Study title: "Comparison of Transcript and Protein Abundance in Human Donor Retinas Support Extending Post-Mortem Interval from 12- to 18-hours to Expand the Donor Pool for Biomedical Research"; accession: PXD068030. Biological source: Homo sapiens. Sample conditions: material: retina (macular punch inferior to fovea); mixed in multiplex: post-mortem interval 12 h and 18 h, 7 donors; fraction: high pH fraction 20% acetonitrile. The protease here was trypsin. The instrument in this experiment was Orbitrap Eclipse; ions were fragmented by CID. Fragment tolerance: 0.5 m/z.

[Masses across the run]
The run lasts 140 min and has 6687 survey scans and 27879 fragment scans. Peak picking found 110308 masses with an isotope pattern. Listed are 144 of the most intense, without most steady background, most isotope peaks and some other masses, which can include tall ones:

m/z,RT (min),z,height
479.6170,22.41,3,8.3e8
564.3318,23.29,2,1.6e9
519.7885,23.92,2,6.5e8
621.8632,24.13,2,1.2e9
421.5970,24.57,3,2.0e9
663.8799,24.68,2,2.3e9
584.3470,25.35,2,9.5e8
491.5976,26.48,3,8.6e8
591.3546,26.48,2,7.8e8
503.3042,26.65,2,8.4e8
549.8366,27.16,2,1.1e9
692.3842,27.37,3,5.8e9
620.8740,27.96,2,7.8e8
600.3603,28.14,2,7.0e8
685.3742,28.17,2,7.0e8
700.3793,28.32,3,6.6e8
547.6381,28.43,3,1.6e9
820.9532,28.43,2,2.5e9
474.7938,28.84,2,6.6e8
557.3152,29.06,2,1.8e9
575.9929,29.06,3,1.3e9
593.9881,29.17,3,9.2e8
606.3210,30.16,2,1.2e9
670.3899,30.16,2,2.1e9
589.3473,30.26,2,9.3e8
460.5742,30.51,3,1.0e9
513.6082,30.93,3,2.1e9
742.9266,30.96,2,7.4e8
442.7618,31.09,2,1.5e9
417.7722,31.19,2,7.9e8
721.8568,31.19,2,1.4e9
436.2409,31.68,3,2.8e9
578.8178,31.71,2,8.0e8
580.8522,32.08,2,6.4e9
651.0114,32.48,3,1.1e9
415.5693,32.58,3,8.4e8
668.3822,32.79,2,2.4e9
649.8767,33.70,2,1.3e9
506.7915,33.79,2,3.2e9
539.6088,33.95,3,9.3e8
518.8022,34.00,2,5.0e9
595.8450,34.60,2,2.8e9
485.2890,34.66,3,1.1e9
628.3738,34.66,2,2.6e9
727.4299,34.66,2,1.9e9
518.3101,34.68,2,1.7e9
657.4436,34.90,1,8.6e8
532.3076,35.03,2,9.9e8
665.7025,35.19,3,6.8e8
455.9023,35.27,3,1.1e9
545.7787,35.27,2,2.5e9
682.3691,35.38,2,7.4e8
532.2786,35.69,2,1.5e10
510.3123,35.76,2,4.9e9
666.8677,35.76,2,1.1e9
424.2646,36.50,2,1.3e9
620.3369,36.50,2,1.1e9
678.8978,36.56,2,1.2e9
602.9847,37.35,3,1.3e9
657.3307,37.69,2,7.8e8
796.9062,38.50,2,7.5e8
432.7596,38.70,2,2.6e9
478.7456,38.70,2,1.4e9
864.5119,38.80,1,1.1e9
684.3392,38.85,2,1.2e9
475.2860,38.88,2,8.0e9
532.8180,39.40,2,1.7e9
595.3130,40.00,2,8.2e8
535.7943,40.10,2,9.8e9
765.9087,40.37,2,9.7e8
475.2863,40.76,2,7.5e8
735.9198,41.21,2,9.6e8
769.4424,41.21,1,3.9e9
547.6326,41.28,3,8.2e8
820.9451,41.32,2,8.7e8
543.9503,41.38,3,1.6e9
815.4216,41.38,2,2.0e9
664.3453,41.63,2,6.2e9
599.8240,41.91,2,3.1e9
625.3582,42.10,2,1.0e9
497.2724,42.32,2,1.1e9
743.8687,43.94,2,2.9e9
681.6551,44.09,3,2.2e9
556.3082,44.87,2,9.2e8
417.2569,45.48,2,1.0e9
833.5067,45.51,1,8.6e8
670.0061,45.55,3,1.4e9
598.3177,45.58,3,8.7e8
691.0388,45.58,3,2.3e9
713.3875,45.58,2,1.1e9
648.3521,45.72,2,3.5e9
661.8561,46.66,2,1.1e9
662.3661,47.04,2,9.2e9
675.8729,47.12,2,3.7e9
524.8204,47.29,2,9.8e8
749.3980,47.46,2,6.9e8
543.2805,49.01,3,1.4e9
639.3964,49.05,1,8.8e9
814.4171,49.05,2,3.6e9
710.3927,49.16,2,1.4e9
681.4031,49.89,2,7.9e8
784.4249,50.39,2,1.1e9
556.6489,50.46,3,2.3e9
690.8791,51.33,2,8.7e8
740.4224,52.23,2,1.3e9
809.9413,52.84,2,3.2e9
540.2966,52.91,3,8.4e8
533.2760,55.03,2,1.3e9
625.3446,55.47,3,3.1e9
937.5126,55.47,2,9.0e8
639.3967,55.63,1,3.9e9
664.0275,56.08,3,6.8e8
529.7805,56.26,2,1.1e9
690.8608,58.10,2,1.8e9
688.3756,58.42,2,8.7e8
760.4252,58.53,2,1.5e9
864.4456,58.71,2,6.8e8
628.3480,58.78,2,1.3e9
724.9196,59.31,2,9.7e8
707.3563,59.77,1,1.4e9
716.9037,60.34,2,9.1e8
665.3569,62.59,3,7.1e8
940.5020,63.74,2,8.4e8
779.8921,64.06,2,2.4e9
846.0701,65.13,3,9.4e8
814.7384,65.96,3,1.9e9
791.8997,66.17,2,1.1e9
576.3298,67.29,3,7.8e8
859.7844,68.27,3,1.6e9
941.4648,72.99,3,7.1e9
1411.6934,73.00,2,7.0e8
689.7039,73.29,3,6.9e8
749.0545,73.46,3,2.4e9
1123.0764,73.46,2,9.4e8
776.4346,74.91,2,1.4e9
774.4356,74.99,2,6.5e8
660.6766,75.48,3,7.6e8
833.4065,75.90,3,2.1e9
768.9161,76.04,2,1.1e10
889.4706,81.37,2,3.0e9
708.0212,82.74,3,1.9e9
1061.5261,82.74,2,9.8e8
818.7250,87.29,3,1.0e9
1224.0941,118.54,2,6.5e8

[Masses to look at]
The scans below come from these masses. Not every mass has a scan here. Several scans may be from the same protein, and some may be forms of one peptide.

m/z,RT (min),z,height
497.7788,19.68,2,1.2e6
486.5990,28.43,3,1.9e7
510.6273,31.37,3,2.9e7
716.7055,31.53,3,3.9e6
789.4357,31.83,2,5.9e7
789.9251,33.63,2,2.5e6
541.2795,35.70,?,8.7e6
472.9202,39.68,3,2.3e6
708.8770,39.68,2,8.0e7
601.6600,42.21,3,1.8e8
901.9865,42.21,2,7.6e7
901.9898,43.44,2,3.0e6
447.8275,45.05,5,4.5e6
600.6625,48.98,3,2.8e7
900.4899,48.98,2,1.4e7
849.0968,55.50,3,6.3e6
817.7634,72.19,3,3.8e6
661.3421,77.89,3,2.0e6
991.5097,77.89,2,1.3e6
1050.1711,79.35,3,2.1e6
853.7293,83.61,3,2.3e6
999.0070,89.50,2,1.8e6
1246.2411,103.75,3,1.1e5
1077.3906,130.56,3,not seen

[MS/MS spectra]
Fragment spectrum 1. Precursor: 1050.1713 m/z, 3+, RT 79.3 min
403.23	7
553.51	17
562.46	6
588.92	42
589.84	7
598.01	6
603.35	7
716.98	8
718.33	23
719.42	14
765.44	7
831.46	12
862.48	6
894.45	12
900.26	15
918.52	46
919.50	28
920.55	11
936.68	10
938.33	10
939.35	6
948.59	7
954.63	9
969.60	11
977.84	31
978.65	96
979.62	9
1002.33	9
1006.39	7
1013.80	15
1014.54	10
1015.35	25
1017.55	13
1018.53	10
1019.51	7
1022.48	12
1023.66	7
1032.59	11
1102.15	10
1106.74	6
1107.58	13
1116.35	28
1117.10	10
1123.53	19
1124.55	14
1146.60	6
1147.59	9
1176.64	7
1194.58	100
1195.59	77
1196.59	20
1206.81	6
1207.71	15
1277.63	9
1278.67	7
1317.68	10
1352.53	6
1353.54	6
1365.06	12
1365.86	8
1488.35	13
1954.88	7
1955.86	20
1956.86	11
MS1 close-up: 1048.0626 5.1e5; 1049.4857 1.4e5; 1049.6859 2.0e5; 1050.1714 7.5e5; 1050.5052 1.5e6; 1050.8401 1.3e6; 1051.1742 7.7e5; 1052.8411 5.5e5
Match: (+304.21)-SSAGSAEQTAPGDSTGYMEVSLDSLDLR
ID confidence: fairly high, 90%
Ion assignments: 403.23 is y3+, 562.46 is b9++, 603.35 is y5+, 718.33 is y6+, 719.42 is y6+ isotope, 765.44 is b6+, 831.46 is y7+, 894.45 is b7+, 918.52 is y8+, 919.50 is y8+ isotope, 936.68 is b17++, 977.84 is y18++, 1002.33 is b18++, 1013.80 is y19++, 1017.55 is y9+, 1018.53 is y9+ isotope, 1022.48 is b8+, 1023.66 is b8+ isotope, 1116.35 is b20++, 1123.53 is b9+, 1124.55 is b9+ isotope, 1146.60 is y10+, 1176.64 is b10-H2O+, 1194.58 is b10+, 1195.59 is b10+ isotope, 1277.63 is y11+, 1278.67 is y11+ isotope, 1954.88 is y18+

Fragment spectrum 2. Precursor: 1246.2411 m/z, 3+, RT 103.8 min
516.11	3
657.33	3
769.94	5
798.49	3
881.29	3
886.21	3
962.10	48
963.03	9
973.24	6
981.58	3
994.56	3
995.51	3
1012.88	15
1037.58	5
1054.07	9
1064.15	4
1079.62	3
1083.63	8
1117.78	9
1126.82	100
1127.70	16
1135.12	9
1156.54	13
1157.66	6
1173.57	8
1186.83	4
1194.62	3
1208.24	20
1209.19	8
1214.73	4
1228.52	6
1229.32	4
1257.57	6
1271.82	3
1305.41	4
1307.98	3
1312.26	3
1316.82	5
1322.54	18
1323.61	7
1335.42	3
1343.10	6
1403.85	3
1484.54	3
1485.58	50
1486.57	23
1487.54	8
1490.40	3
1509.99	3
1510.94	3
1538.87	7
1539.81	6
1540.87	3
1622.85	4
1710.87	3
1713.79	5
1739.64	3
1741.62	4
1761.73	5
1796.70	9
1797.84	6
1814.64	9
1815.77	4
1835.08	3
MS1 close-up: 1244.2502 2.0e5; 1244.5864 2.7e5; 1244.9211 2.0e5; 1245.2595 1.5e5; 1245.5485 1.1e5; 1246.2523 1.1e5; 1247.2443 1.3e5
Match: (+304.21)-SDS(+79.97)YQEDIYPMTPGTEPALTPDEWLGGINR
ID confidence: low, 40%
Other contenders: (+304.21)-S(+79.97)DSYQEDIYPMTPGTEPALTPDEWLGGINR - very low, 35%; (+304.21)-SDSY(+79.97)QEDIYPMTPGTEPALTPDEWLGGINR - very low, 15%
Ion assignments (first sequence): 516.11 is y5+, 769.94 is y14++, 962.10 is y18++, 1012.88 is y19++, 1126.82 is y21++, 1135.12 is b18-H3PO4++, 1156.54 is y10+, 1157.66 is y10+ isotope, 1208.24 is y22++, 1257.57 is y11+, 1305.41 is b8-NH3+, 1322.54 is b8+, 1323.61 is b8+ isotope, 1485.58 is b9+, 1486.57 is b9+ isotope, 1538.87 is y14+, 1539.81 is y14+ isotope, 1713.79 is b11+, 1796.70 is b12-H2O+, 1797.84 is b12-H2O+ isotope, 1814.64 is b12+, 1815.77 is b12+ isotope

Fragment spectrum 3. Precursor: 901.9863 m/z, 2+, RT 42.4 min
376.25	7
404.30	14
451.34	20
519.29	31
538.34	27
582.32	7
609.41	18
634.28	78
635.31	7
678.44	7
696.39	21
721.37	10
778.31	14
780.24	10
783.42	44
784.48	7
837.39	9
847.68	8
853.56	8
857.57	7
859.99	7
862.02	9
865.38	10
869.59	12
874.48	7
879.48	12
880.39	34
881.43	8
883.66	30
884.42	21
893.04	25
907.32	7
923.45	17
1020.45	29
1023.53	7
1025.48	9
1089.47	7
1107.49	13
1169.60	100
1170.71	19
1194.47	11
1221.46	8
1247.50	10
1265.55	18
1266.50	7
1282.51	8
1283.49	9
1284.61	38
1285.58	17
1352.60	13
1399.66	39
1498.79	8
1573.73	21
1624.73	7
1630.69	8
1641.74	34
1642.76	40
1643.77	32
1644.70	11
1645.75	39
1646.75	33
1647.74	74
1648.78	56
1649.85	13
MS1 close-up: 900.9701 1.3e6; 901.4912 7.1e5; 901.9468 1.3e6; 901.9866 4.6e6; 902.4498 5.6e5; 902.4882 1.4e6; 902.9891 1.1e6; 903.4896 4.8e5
Match: (+304.21)-VDDGSELSSASK(+304.21)
ID confidence: high, 99%
Ion assignments: 376.25 is a1+, 404.30 is b1+, 451.34 is y1+, 519.29 is b2+, 538.34 is y2+, 609.41 is y3+, 634.28 is b3+, 635.31 is b3+ isotope, 678.44 is y4-H2O+, 696.39 is y4+, 778.31 is b5+, 783.42 is y5+, 784.48 is y5+ isotope, 879.48 is y6-NH3+, 893.04 is p-H2O++, 907.32 is b6+, 1020.45 is b7+, 1025.48 is y7+, 1089.47 is b8-H2O+, 1107.49 is b8+, 1169.60 is y9+, 1170.71 is y9+ isotope, 1194.47 is b9+, 1247.50 is b10-H2O+, 1265.55 is b10+, 1266.50 is b10+ isotope, 1284.61 is y10+, 1285.58 is y10+ isotope, 1352.60 is b11+, 1399.66 is y11+

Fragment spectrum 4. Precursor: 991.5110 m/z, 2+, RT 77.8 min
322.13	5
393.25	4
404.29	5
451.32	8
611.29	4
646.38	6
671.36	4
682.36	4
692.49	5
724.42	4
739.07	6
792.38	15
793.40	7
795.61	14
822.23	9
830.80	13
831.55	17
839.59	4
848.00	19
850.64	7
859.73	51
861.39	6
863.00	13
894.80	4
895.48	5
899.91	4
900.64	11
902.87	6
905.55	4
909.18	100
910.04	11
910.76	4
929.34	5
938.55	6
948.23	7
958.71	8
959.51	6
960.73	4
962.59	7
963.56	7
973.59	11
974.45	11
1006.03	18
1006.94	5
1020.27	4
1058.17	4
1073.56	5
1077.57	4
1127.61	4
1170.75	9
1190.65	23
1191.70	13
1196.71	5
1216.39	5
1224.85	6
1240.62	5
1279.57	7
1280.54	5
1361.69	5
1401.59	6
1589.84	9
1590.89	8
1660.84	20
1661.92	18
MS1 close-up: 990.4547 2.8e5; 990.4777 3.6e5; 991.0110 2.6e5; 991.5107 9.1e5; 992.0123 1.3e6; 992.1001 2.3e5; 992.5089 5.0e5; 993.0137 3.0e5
Match: (+304.21)-VIESTQDLGNDLAGVM(+15.99)
ID confidence: fairly high, 90%
Ion assignments: 322.13 is y3+, 393.25 is y4+, 404.29 is b1+, 646.38 is b3+, 792.38 is y8+, 793.40 is y8+ isotope, 905.55 is y9+, 962.59 is b6+, 1077.57 is b7+, 1190.65 is b8+, 1191.70 is b8+ isotope, 1361.69 is b10+, 1589.84 is b12+, 1590.89 is b12+ isotope, 1660.84 is b13+, 1661.92 is b13+ isotope

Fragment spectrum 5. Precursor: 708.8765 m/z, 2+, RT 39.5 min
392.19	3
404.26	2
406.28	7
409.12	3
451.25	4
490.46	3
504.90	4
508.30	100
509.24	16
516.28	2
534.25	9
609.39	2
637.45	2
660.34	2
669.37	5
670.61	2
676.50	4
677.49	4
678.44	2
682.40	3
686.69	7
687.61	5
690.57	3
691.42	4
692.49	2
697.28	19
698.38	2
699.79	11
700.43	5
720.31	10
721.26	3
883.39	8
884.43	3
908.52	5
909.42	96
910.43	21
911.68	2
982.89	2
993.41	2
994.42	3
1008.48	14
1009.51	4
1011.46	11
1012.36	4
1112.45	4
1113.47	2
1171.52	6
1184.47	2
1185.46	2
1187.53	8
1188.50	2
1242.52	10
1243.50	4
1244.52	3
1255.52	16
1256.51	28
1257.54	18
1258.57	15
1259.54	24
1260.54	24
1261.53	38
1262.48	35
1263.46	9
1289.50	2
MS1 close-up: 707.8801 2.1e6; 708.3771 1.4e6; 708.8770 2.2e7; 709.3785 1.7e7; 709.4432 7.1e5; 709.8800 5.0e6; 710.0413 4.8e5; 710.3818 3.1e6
Match: (+304.21)-TQYPDVYAR
ID confidence: high, 99%
Ion assignments: 392.19 is y3-NH3+, 406.28 is b1+, 409.12 is y3+, 508.30 is y4+, 509.24 is y4+ isotope, 516.28 is b2-H2O+, 534.25 is b2+, 669.37 is a3+, 697.28 is b3+, 698.38 is b3+ isotope, 699.79 is p-H2O++, 720.31 is y6+, 721.26 is y6+ isotope, 883.39 is y7+, 884.43 is y7+ isotope, 909.42 is b5+, 910.43 is b5+ isotope, 993.41 is y8-H2O+, 994.42 is y8-NH3+, 1008.48 is b6+, 1009.51 is b6+ isotope, 1011.46 is y8+, 1012.36 is y8+ isotope, 1171.52 is b7+, 1242.52 is b8+, 1243.50 is b8+ isotope

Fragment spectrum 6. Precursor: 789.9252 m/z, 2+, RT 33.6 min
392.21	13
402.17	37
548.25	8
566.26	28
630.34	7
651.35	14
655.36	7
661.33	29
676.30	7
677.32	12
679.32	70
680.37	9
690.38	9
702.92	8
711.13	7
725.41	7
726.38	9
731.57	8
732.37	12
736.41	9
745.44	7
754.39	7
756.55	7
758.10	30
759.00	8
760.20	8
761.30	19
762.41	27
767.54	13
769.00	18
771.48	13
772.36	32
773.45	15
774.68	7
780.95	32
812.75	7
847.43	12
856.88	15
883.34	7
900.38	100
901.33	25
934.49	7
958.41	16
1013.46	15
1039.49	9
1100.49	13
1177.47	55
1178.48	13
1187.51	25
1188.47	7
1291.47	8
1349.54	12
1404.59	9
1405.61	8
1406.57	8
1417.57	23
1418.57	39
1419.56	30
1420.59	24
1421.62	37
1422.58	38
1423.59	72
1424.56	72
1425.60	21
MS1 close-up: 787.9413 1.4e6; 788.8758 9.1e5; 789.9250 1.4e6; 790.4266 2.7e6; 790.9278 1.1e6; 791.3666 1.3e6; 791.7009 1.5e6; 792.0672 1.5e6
Match: (+304.21)-SSSLPASQN(+0.98)NLR
ID confidence: high, 98%
Ion assignments: 392.21 is b1+, 402.17 is y3+, 548.25 is b3-H2O+, 566.26 is b3+, 651.35 is a4+, 661.33 is b4-H2O+, 679.32 is b4+, 680.37 is b4+ isotope, 732.37 is y6+, 780.95 is p-H2O++, 847.43 is b6+, 883.34 is y8-NH3+, 900.38 is y8+, 901.33 is y8+ isotope, 934.49 is b7+, 1013.46 is y9+, 1100.49 is y10+, 1177.47 is b9+, 1178.48 is b9+ isotope, 1187.51 is y11+, 1188.47 is y11+ isotope, 1291.47 is b10+, 1404.59 is b11+, 1405.61 is b11+ isotope

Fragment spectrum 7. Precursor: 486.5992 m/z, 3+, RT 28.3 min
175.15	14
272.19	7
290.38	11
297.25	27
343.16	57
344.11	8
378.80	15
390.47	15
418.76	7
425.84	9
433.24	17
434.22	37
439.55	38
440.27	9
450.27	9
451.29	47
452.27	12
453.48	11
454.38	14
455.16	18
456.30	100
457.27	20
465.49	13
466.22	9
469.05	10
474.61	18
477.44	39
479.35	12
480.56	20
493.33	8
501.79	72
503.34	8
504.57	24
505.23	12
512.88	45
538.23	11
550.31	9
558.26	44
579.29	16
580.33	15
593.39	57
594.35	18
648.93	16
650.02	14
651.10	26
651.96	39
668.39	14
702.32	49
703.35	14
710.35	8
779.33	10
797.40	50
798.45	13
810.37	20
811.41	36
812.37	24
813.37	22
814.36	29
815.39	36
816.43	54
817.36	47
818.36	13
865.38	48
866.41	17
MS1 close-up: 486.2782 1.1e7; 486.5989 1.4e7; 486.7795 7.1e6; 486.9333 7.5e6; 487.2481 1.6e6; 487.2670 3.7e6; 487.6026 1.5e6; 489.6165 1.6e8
Match: (+304.21)-EGPNYHIAPR
ID confidence: high, 99%
Ion assignments: 175.15 is y1+, 272.19 is y2+, 297.25 is y5++, 343.16 is y3+, 378.80 is y6++, 433.24 is b5++, 434.22 is b1+, 456.30 is y4+, 457.27 is y4+ isotope, 480.56 is p-H2O+++, 501.79 is b6++, 512.88 is y9++, 558.26 is b7++, 593.39 is y5+, 594.35 is y5+ isotope, 702.32 is b4+, 703.35 is b4+ isotope, 865.38 is b5+, 866.41 is b5+ isotope

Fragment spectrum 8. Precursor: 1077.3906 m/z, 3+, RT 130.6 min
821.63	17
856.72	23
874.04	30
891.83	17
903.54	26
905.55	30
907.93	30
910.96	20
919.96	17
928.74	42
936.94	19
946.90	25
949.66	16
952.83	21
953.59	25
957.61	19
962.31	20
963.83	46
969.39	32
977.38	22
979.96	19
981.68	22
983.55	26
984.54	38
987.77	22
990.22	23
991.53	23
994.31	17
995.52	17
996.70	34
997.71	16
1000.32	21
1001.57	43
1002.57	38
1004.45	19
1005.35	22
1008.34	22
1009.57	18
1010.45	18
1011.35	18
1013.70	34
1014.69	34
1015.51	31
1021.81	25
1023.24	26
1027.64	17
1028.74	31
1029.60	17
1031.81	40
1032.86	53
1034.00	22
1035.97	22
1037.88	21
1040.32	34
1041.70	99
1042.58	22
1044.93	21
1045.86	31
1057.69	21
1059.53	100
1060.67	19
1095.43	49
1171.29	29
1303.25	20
Match: no reliable match

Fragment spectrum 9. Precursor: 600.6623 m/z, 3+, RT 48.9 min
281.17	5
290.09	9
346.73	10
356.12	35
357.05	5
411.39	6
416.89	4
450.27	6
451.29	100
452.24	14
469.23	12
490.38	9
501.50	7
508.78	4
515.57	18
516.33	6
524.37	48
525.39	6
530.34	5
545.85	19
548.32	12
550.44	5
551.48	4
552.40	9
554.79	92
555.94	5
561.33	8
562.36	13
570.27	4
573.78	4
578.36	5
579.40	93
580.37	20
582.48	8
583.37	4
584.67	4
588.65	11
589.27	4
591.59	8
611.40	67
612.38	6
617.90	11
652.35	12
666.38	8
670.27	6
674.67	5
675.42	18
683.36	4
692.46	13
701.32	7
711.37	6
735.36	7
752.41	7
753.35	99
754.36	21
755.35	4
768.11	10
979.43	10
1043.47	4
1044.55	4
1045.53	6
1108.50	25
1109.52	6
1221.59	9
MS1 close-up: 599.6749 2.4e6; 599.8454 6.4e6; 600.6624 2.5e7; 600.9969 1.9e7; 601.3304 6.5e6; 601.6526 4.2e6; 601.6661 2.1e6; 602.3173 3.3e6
Match: (+304.21)-SEMTPEELQK(+304.21)
ID confidence: high, 99%
Ion assignments: 290.09 is y2++, 346.73 is y3++, 411.39 is y4++, 416.89 is b5-H2O++, 451.29 is y1+, 452.24 is y1+ isotope, 490.38 is b6++, 524.37 is y6++, 545.85 is b7-H2O++, 554.79 is b7++, 561.33 is y2-H2O+, 562.36 is y2-NH3+, 579.40 is y2+, 580.37 is y2+ isotope, 611.40 is b8++, 652.35 is b3+, 666.38 is b9-H2O++, 675.42 is b9++ or y3-NH3+, 692.46 is y3+, 735.36 is b4-H2O+, 753.35 is b4+, 754.36 is b4+ isotope, 979.43 is b6+, 1108.50 is b7+, 1109.52 is b7+ isotope, 1221.59 is b8+

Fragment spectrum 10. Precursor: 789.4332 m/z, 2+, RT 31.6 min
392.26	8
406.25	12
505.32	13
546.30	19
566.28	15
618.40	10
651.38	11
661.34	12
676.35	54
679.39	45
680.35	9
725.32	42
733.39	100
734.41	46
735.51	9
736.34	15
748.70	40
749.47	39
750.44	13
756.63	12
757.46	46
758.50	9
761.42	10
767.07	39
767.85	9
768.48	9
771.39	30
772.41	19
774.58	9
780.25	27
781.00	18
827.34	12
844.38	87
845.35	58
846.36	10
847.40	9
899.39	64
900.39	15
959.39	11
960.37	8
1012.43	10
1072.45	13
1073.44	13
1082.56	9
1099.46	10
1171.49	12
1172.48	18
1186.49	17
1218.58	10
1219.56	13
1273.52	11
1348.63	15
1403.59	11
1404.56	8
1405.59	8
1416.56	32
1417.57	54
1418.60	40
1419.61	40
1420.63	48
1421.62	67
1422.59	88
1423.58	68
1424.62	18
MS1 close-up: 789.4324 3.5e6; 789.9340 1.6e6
Against scan 6, the neutral mass is about 0.98 Da lighter. The peaks in common include scan 6's b1+, b3+ and b4+.
Match: (+304.21)-SSSLPASQNNLR
ID confidence: fairly high, 90%
Ion assignments: 392.26 is b1+, 566.28 is b3+, 651.38 is a4+, 661.34 is b4-H2O+, 679.39 is b4+, 680.35 is b4+ isotope, 780.25 is p-H2O++, 899.39 is y8+, 900.39 is y8+ isotope, 1012.43 is y9+, 1082.56 is y10-NH3+, 1099.46 is y10+, 1186.49 is y11+, 1273.52 is b10-NH3+, 1403.59 is b11+, 1404.56 is b11+ isotope

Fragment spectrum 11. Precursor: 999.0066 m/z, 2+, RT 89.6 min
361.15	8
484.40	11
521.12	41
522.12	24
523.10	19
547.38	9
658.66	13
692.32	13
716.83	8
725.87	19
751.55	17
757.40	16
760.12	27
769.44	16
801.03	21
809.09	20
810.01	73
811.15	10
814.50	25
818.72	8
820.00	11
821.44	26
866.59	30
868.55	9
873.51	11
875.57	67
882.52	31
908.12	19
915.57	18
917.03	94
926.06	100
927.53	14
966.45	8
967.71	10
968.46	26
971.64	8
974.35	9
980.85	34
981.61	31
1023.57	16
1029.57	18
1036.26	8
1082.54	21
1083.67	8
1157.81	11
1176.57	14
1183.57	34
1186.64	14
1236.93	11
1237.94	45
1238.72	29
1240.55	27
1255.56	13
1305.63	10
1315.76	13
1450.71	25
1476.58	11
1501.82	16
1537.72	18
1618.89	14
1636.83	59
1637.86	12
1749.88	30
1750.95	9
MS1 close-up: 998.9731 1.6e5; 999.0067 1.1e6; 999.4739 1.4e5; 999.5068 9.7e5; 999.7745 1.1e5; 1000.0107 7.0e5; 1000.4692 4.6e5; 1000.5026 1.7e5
Match: (+304.21)-EEEEFNTGPLSVLTQ
ID confidence: high, 99%
Ion assignments: 361.15 is y3+, 547.38 is y5+, 692.32 is b3+, 757.40 is y7+, 814.50 is y8+, 821.44 is b4+, 915.57 is y9+, 968.46 is b5+, 1029.57 is y10+, 1082.54 is b6+, 1083.67 is b6+ isotope, 1176.57 is y11+, 1183.57 is b7+, 1240.55 is b8+, 1305.63 is y12+, 1450.71 is b10+, 1537.72 is b11+, 1618.89 is b12-H2O+, 1636.83 is b12+, 1637.86 is b12+ isotope, 1749.88 is b13+, 1750.95 is b13+ isotope

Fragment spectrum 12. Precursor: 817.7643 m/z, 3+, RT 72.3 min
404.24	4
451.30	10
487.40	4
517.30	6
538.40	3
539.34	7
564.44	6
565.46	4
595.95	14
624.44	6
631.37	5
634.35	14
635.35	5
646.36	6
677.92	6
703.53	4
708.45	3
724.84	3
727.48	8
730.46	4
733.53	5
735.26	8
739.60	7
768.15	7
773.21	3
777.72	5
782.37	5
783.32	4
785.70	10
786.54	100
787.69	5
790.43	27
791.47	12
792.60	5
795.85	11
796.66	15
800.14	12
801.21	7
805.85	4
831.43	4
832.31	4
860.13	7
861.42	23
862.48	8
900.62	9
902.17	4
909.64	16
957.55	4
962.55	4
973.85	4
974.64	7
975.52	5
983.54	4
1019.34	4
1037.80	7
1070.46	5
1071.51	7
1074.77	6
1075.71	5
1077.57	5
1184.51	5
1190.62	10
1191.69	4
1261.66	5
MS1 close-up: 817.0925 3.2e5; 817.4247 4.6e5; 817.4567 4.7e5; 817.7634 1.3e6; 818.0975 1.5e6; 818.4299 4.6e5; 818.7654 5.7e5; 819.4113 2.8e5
Compared with scan 4, the neutral mass is about 469.26 Da heavier. The peaks in common include scan 4's b1+, b3+, b6+, b7+ and b8+. Moved by the same mass: scan 4's y8+ to 1261.66 (y12+ here).
Match: (+304.21)-VIESTQDLGN(+0.98)DLAGVM(+15.99)ALQR
ID confidence: fairly high, 95%
Ion assignments: 404.24 is b1+, 487.40 is y4+, 517.30 is b2+, 595.95 is b8++, 631.37 is y12++, 634.35 is y5+, 635.35 is y5+ isotope, 646.36 is b3+, 790.43 is y7+, 791.47 is y7+ isotope, 795.85 is b12++, 831.43 is b13++, 861.42 is y8+, 862.48 is y8+ isotope, 900.62 is b15-H2O++, 909.64 is b15++, 957.55 is y9-NH3+, 962.55 is b6+, 974.64 is y9+, 975.52 is y9+ isotope, 1077.57 is b7+, 1190.62 is b8+, 1191.69 is b8+ isotope, 1261.66 is y12+

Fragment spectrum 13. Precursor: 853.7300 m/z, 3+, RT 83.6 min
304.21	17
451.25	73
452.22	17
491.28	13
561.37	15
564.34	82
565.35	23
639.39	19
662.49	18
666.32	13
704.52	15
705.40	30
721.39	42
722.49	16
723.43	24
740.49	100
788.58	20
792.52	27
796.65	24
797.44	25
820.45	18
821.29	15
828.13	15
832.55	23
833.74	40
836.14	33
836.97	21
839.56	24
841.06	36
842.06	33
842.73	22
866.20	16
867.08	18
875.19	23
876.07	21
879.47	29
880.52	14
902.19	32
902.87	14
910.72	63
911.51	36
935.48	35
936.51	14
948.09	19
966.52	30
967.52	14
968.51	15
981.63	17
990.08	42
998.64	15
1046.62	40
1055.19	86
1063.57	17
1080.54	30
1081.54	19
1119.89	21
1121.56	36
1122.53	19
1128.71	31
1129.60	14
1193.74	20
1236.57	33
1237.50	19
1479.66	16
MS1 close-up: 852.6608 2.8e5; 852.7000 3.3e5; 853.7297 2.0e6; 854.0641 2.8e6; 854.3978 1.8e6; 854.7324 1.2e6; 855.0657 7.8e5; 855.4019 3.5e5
Match: (+304.21)-WDVDDWDNENSSAR(+0.98)LFER
ID confidence: fairly high, 90%
Ion assignments: 304.21 is y2+, 451.25 is y3+, 452.22 is y3+ isotope, 491.28 is b1+, 564.34 is y4+, 565.35 is y4+ isotope, 662.49 is y11++, 705.40 is b3+, 721.39 is y5+, 722.49 is y5+ isotope, 740.49 is b9++, 788.58 is b10-H2O++, 792.52 is y6+, 797.44 is b10++, 820.45 is b4+, 841.06 is b11++, 879.47 is y7+, 880.52 is y7+ isotope, 935.48 is b5+, 936.51 is b5+ isotope, 966.52 is y8+, 967.52 is y8+ isotope, 968.51 is y16-H2O++, 998.64 is b14++, 1055.19 is b15++, 1063.57 is y9-NH3+, 1080.54 is y9+, 1081.54 is y9+ isotope, 1121.56 is b6+, 1122.53 is b6+ isotope, 1128.71 is b16++, 1236.57 is b7+, 1237.50 is b7+ isotope, 1479.66 is b9+

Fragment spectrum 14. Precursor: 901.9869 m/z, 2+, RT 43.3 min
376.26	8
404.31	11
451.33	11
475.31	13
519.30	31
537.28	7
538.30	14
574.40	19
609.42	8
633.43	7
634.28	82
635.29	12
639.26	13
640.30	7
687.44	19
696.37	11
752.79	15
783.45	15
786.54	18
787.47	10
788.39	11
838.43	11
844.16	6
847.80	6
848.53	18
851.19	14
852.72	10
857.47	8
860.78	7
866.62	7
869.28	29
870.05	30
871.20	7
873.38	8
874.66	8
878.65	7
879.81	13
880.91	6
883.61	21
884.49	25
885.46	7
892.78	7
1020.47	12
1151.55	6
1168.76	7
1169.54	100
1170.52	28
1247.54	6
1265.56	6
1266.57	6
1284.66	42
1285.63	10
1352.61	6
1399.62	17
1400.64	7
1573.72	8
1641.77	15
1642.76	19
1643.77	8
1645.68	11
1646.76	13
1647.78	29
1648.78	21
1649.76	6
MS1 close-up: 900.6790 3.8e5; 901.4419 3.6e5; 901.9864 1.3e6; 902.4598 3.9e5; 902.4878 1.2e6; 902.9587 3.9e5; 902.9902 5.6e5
Same precursor as scan 3. The peaks in common include that scan's y1+, y2+, y3+, y4+, y5+, y9+, y10+ and y11+.
Match: (+304.21)-VDDGSELSSASK(+304.21)
ID confidence: high, 99%
Ion assignments: 376.26 is a1+, 404.31 is b1+, 451.33 is y1+, 519.30 is b2+, 538.30 is y2+, 609.42 is y3+, 634.28 is b3+, 635.29 is b3+ isotope, 696.37 is y4+, 783.45 is y5+, 1020.47 is b7+, 1151.55 is y9-H2O+, 1169.54 is y9+, 1170.52 is y9+ isotope, 1247.54 is b10-H2O+, 1265.56 is b10+, 1266.57 is y10-H2O+, 1284.66 is y10+, 1285.63 is y10+ isotope, 1352.61 is b11+, 1399.62 is y11+, 1400.64 is y11+ isotope

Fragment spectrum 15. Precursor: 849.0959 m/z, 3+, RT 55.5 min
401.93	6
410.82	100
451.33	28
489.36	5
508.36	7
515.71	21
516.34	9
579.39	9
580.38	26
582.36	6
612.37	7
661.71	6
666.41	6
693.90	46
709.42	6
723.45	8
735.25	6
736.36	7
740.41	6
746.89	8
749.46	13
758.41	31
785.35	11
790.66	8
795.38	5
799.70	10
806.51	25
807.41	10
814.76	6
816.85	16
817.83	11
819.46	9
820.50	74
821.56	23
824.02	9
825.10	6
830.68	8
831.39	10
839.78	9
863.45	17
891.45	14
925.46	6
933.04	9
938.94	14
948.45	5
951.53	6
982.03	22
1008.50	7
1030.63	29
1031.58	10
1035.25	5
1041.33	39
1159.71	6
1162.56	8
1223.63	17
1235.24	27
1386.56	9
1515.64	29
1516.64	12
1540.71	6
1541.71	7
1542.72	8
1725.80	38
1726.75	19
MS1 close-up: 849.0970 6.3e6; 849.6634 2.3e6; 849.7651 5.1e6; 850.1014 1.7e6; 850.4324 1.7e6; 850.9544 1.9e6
Match: (+304.21)-AIDEDC(+57.02)SQYEPIPGSQK(+304.21)
ID confidence: high, 99%
Ion assignments: 410.82 is y5++, 451.33 is y1+, 489.36 is b2+, 579.39 is y2+, 580.38 is y8++, 612.37 is b8++, 666.41 is y3+, 693.90 is b9++, 723.45 is y4+, 749.46 is b10-H2O++, 758.41 is b10++, 820.50 is y5+, 821.56 is y5+ isotope, 831.39 is b5-NH3+, 863.45 is b12++, 1008.50 is b6+, 1030.63 is y7+, 1031.58 is y7+ isotope, 1159.71 is y8+, 1223.63 is b8+, 1386.56 is b9+, 1515.64 is b10+, 1516.64 is b10+ isotope, 1725.80 is b12+, 1726.75 is b12+ isotope

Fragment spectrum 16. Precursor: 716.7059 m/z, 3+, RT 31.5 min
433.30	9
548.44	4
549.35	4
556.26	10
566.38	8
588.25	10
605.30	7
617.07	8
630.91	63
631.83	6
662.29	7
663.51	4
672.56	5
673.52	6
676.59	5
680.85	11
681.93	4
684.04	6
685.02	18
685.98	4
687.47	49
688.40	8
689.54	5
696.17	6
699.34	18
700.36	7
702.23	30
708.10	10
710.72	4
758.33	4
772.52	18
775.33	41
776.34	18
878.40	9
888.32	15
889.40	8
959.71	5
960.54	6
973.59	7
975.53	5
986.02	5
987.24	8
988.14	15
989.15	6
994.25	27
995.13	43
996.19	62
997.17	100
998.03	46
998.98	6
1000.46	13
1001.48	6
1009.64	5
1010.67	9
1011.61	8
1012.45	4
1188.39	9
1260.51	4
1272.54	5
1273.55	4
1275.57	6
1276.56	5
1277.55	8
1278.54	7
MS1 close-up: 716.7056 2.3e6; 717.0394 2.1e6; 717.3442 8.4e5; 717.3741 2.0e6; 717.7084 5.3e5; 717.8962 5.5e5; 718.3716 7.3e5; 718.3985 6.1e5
Match: (+304.21)-GRP(+15.99)GTP(+15.99)GTAEIP(+15.99)GP(+15.99)P(+15.99)GFR
ID confidence: low, 50%
Other contenders: none of these - low, 50%
Ion assignments: 566.38 is b9++, 588.25 is y5-NH3+, 605.30 is y5+, 630.91 is b10++, 662.29 is y6+, 687.47 is b11++, 758.33 is y7-NH3+, 772.52 is b13++, 775.33 is y7+, 776.34 is y7+ isotope, 888.32 is y8+, 889.40 is y8+ isotope, 987.24 is b17++, 1000.46 is y9-NH3+, 1001.48 is y9-NH3+ isotope, 1260.51 is b10+

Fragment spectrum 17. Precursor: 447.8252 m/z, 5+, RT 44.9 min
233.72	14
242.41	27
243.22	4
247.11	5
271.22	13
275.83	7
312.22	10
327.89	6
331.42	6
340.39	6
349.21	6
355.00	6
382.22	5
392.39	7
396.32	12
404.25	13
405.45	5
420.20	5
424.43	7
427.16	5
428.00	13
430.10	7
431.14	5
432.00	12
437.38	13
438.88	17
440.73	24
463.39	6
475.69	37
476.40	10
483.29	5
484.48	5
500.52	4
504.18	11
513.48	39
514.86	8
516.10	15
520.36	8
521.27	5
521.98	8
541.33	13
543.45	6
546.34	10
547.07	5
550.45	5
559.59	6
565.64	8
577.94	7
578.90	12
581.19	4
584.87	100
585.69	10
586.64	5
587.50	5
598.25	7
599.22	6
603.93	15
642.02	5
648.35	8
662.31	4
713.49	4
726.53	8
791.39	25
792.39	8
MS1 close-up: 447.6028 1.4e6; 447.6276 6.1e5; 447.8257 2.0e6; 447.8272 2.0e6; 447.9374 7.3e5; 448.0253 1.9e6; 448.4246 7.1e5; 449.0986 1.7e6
Match: (+304.21)-VHLEN(+0.98)MGSHDIVDGNHR
ID confidence: medium, 75%
Other contenders: none of these - very low, 25%
Ion assignments: 242.41 is y4++, 271.22 is b2++, 312.22 is y2+, 404.25 is b1+, 463.39 is y8++, 483.29 is y4+, 513.48 is a2+, 541.33 is b2+, 584.87 is b13+++, 598.25 is y5+, 603.93 is y11++, 791.39 is y14++

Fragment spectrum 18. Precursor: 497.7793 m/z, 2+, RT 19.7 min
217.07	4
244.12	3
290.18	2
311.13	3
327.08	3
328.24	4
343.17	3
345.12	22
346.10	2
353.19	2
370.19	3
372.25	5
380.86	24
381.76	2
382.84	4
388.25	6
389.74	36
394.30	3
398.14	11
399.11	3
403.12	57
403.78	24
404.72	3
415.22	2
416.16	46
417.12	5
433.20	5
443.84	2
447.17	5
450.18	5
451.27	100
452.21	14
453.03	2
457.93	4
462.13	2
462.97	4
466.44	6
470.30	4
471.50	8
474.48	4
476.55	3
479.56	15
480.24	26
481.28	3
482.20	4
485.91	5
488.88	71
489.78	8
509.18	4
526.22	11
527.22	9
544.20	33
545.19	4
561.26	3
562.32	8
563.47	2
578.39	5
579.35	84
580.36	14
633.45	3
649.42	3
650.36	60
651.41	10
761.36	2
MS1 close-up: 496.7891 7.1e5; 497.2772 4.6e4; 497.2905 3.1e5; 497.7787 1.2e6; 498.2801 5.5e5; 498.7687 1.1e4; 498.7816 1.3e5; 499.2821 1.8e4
Match: no reliable match

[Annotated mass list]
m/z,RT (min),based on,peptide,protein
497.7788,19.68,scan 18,unknown,-
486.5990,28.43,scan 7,(+304.21)-EGPNYHIAPR,OPN1MW2 (or a close relative)
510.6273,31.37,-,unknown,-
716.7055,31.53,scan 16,(+304.21)-GRP(+15.99)GTP(+15.99)GTAEIP(+15.99)GP(+15.99)P(+15.99)GFR (uncertain),"COL4A4, if the peptide is right"
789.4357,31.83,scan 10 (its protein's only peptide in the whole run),(+304.21)-SSSLPASQNNLR,ARL2BP (rests on one peptide)
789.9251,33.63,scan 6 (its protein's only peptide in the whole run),(+304.21)-SSSLPASQN(+0.98)NLR,ARL2BP (rests on one peptide)
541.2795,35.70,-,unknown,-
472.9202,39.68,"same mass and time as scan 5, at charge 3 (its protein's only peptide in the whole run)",(+304.21)-TQYPDVYAR,CRX (rests on one peptide)
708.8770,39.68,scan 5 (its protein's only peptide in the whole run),(+304.21)-TQYPDVYAR,CRX (rests on one peptide)
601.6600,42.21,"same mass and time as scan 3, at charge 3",(+304.21)-VDDGSELSSASK(+304.21),OPN1MW2 (or a close relative)
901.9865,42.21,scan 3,(+304.21)-VDDGSELSSASK(+304.21),OPN1MW2 (or a close relative)
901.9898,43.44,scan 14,(+304.21)-VDDGSELSSASK(+304.21),OPN1MW2 (or a close relative)
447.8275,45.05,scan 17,(+304.21)-VHLEN(+0.98)MGSHDIVDGNHR (uncertain),"SPTBN1 (or a close relative), if the peptide is right"
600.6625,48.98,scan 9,(+304.21)-SEMTPEELQK(+304.21),SNRPD2
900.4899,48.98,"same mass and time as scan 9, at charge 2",(+304.21)-SEMTPEELQK(+304.21),SNRPD2
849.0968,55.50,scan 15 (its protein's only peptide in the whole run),(+304.21)-AIDEDC(+57.02)SQYEPIPGSQK(+304.21),C8A (rests on one peptide)
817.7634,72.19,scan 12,(+304.21)-VIESTQDLGN(+0.98)DLAGVM(+15.99)ALQR,SPTBN1
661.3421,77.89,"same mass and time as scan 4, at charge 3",(+304.21)-VIESTQDLGNDLAGVM(+15.99),SPTBN1
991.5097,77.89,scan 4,(+304.21)-VIESTQDLGNDLAGVM(+15.99),SPTBN1
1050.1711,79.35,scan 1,(+304.21)-SSAGSAEQTAPGDSTGYMEVSLDSLDLR,EHMT1
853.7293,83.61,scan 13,(+304.21)-WDVDDWDNENSSAR(+0.98)LFER,SPTBN1
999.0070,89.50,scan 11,(+304.21)-EEEEFNTGPLSVLTQ,SNRPD2
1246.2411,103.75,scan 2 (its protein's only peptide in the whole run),(+304.21)-SDS(+79.97)YQEDIYPMTPGTEPALTPDEWLGGINR (site uncertain),CORO2B (rests on one peptide)
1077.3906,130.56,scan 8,unknown,-

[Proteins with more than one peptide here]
- Scans 3, 7 and 14: 2 peptides of Medium-wave-sensitive opsin 2 (OPN1MW2, P0DN77). These scans cover residues 41-50 and 341-352 of its 364 residues. Each could also come from a close relative.
- Scans 4, 12 and 13: 3 peptides of Spectrin beta chain, non-erythrocytic 1 (SPTBN1, Q01082). These scans cover residues 25-42 and 977-996 of its 2364 residues. Scan 17 may belong here too.
- Scans 9 and 11: 2 peptides of Small nuclear ribonucleoprotein Sm D2 (SNRPD2, P62316). These scans cover residues 9-18 and 20-34 of its 118 residues.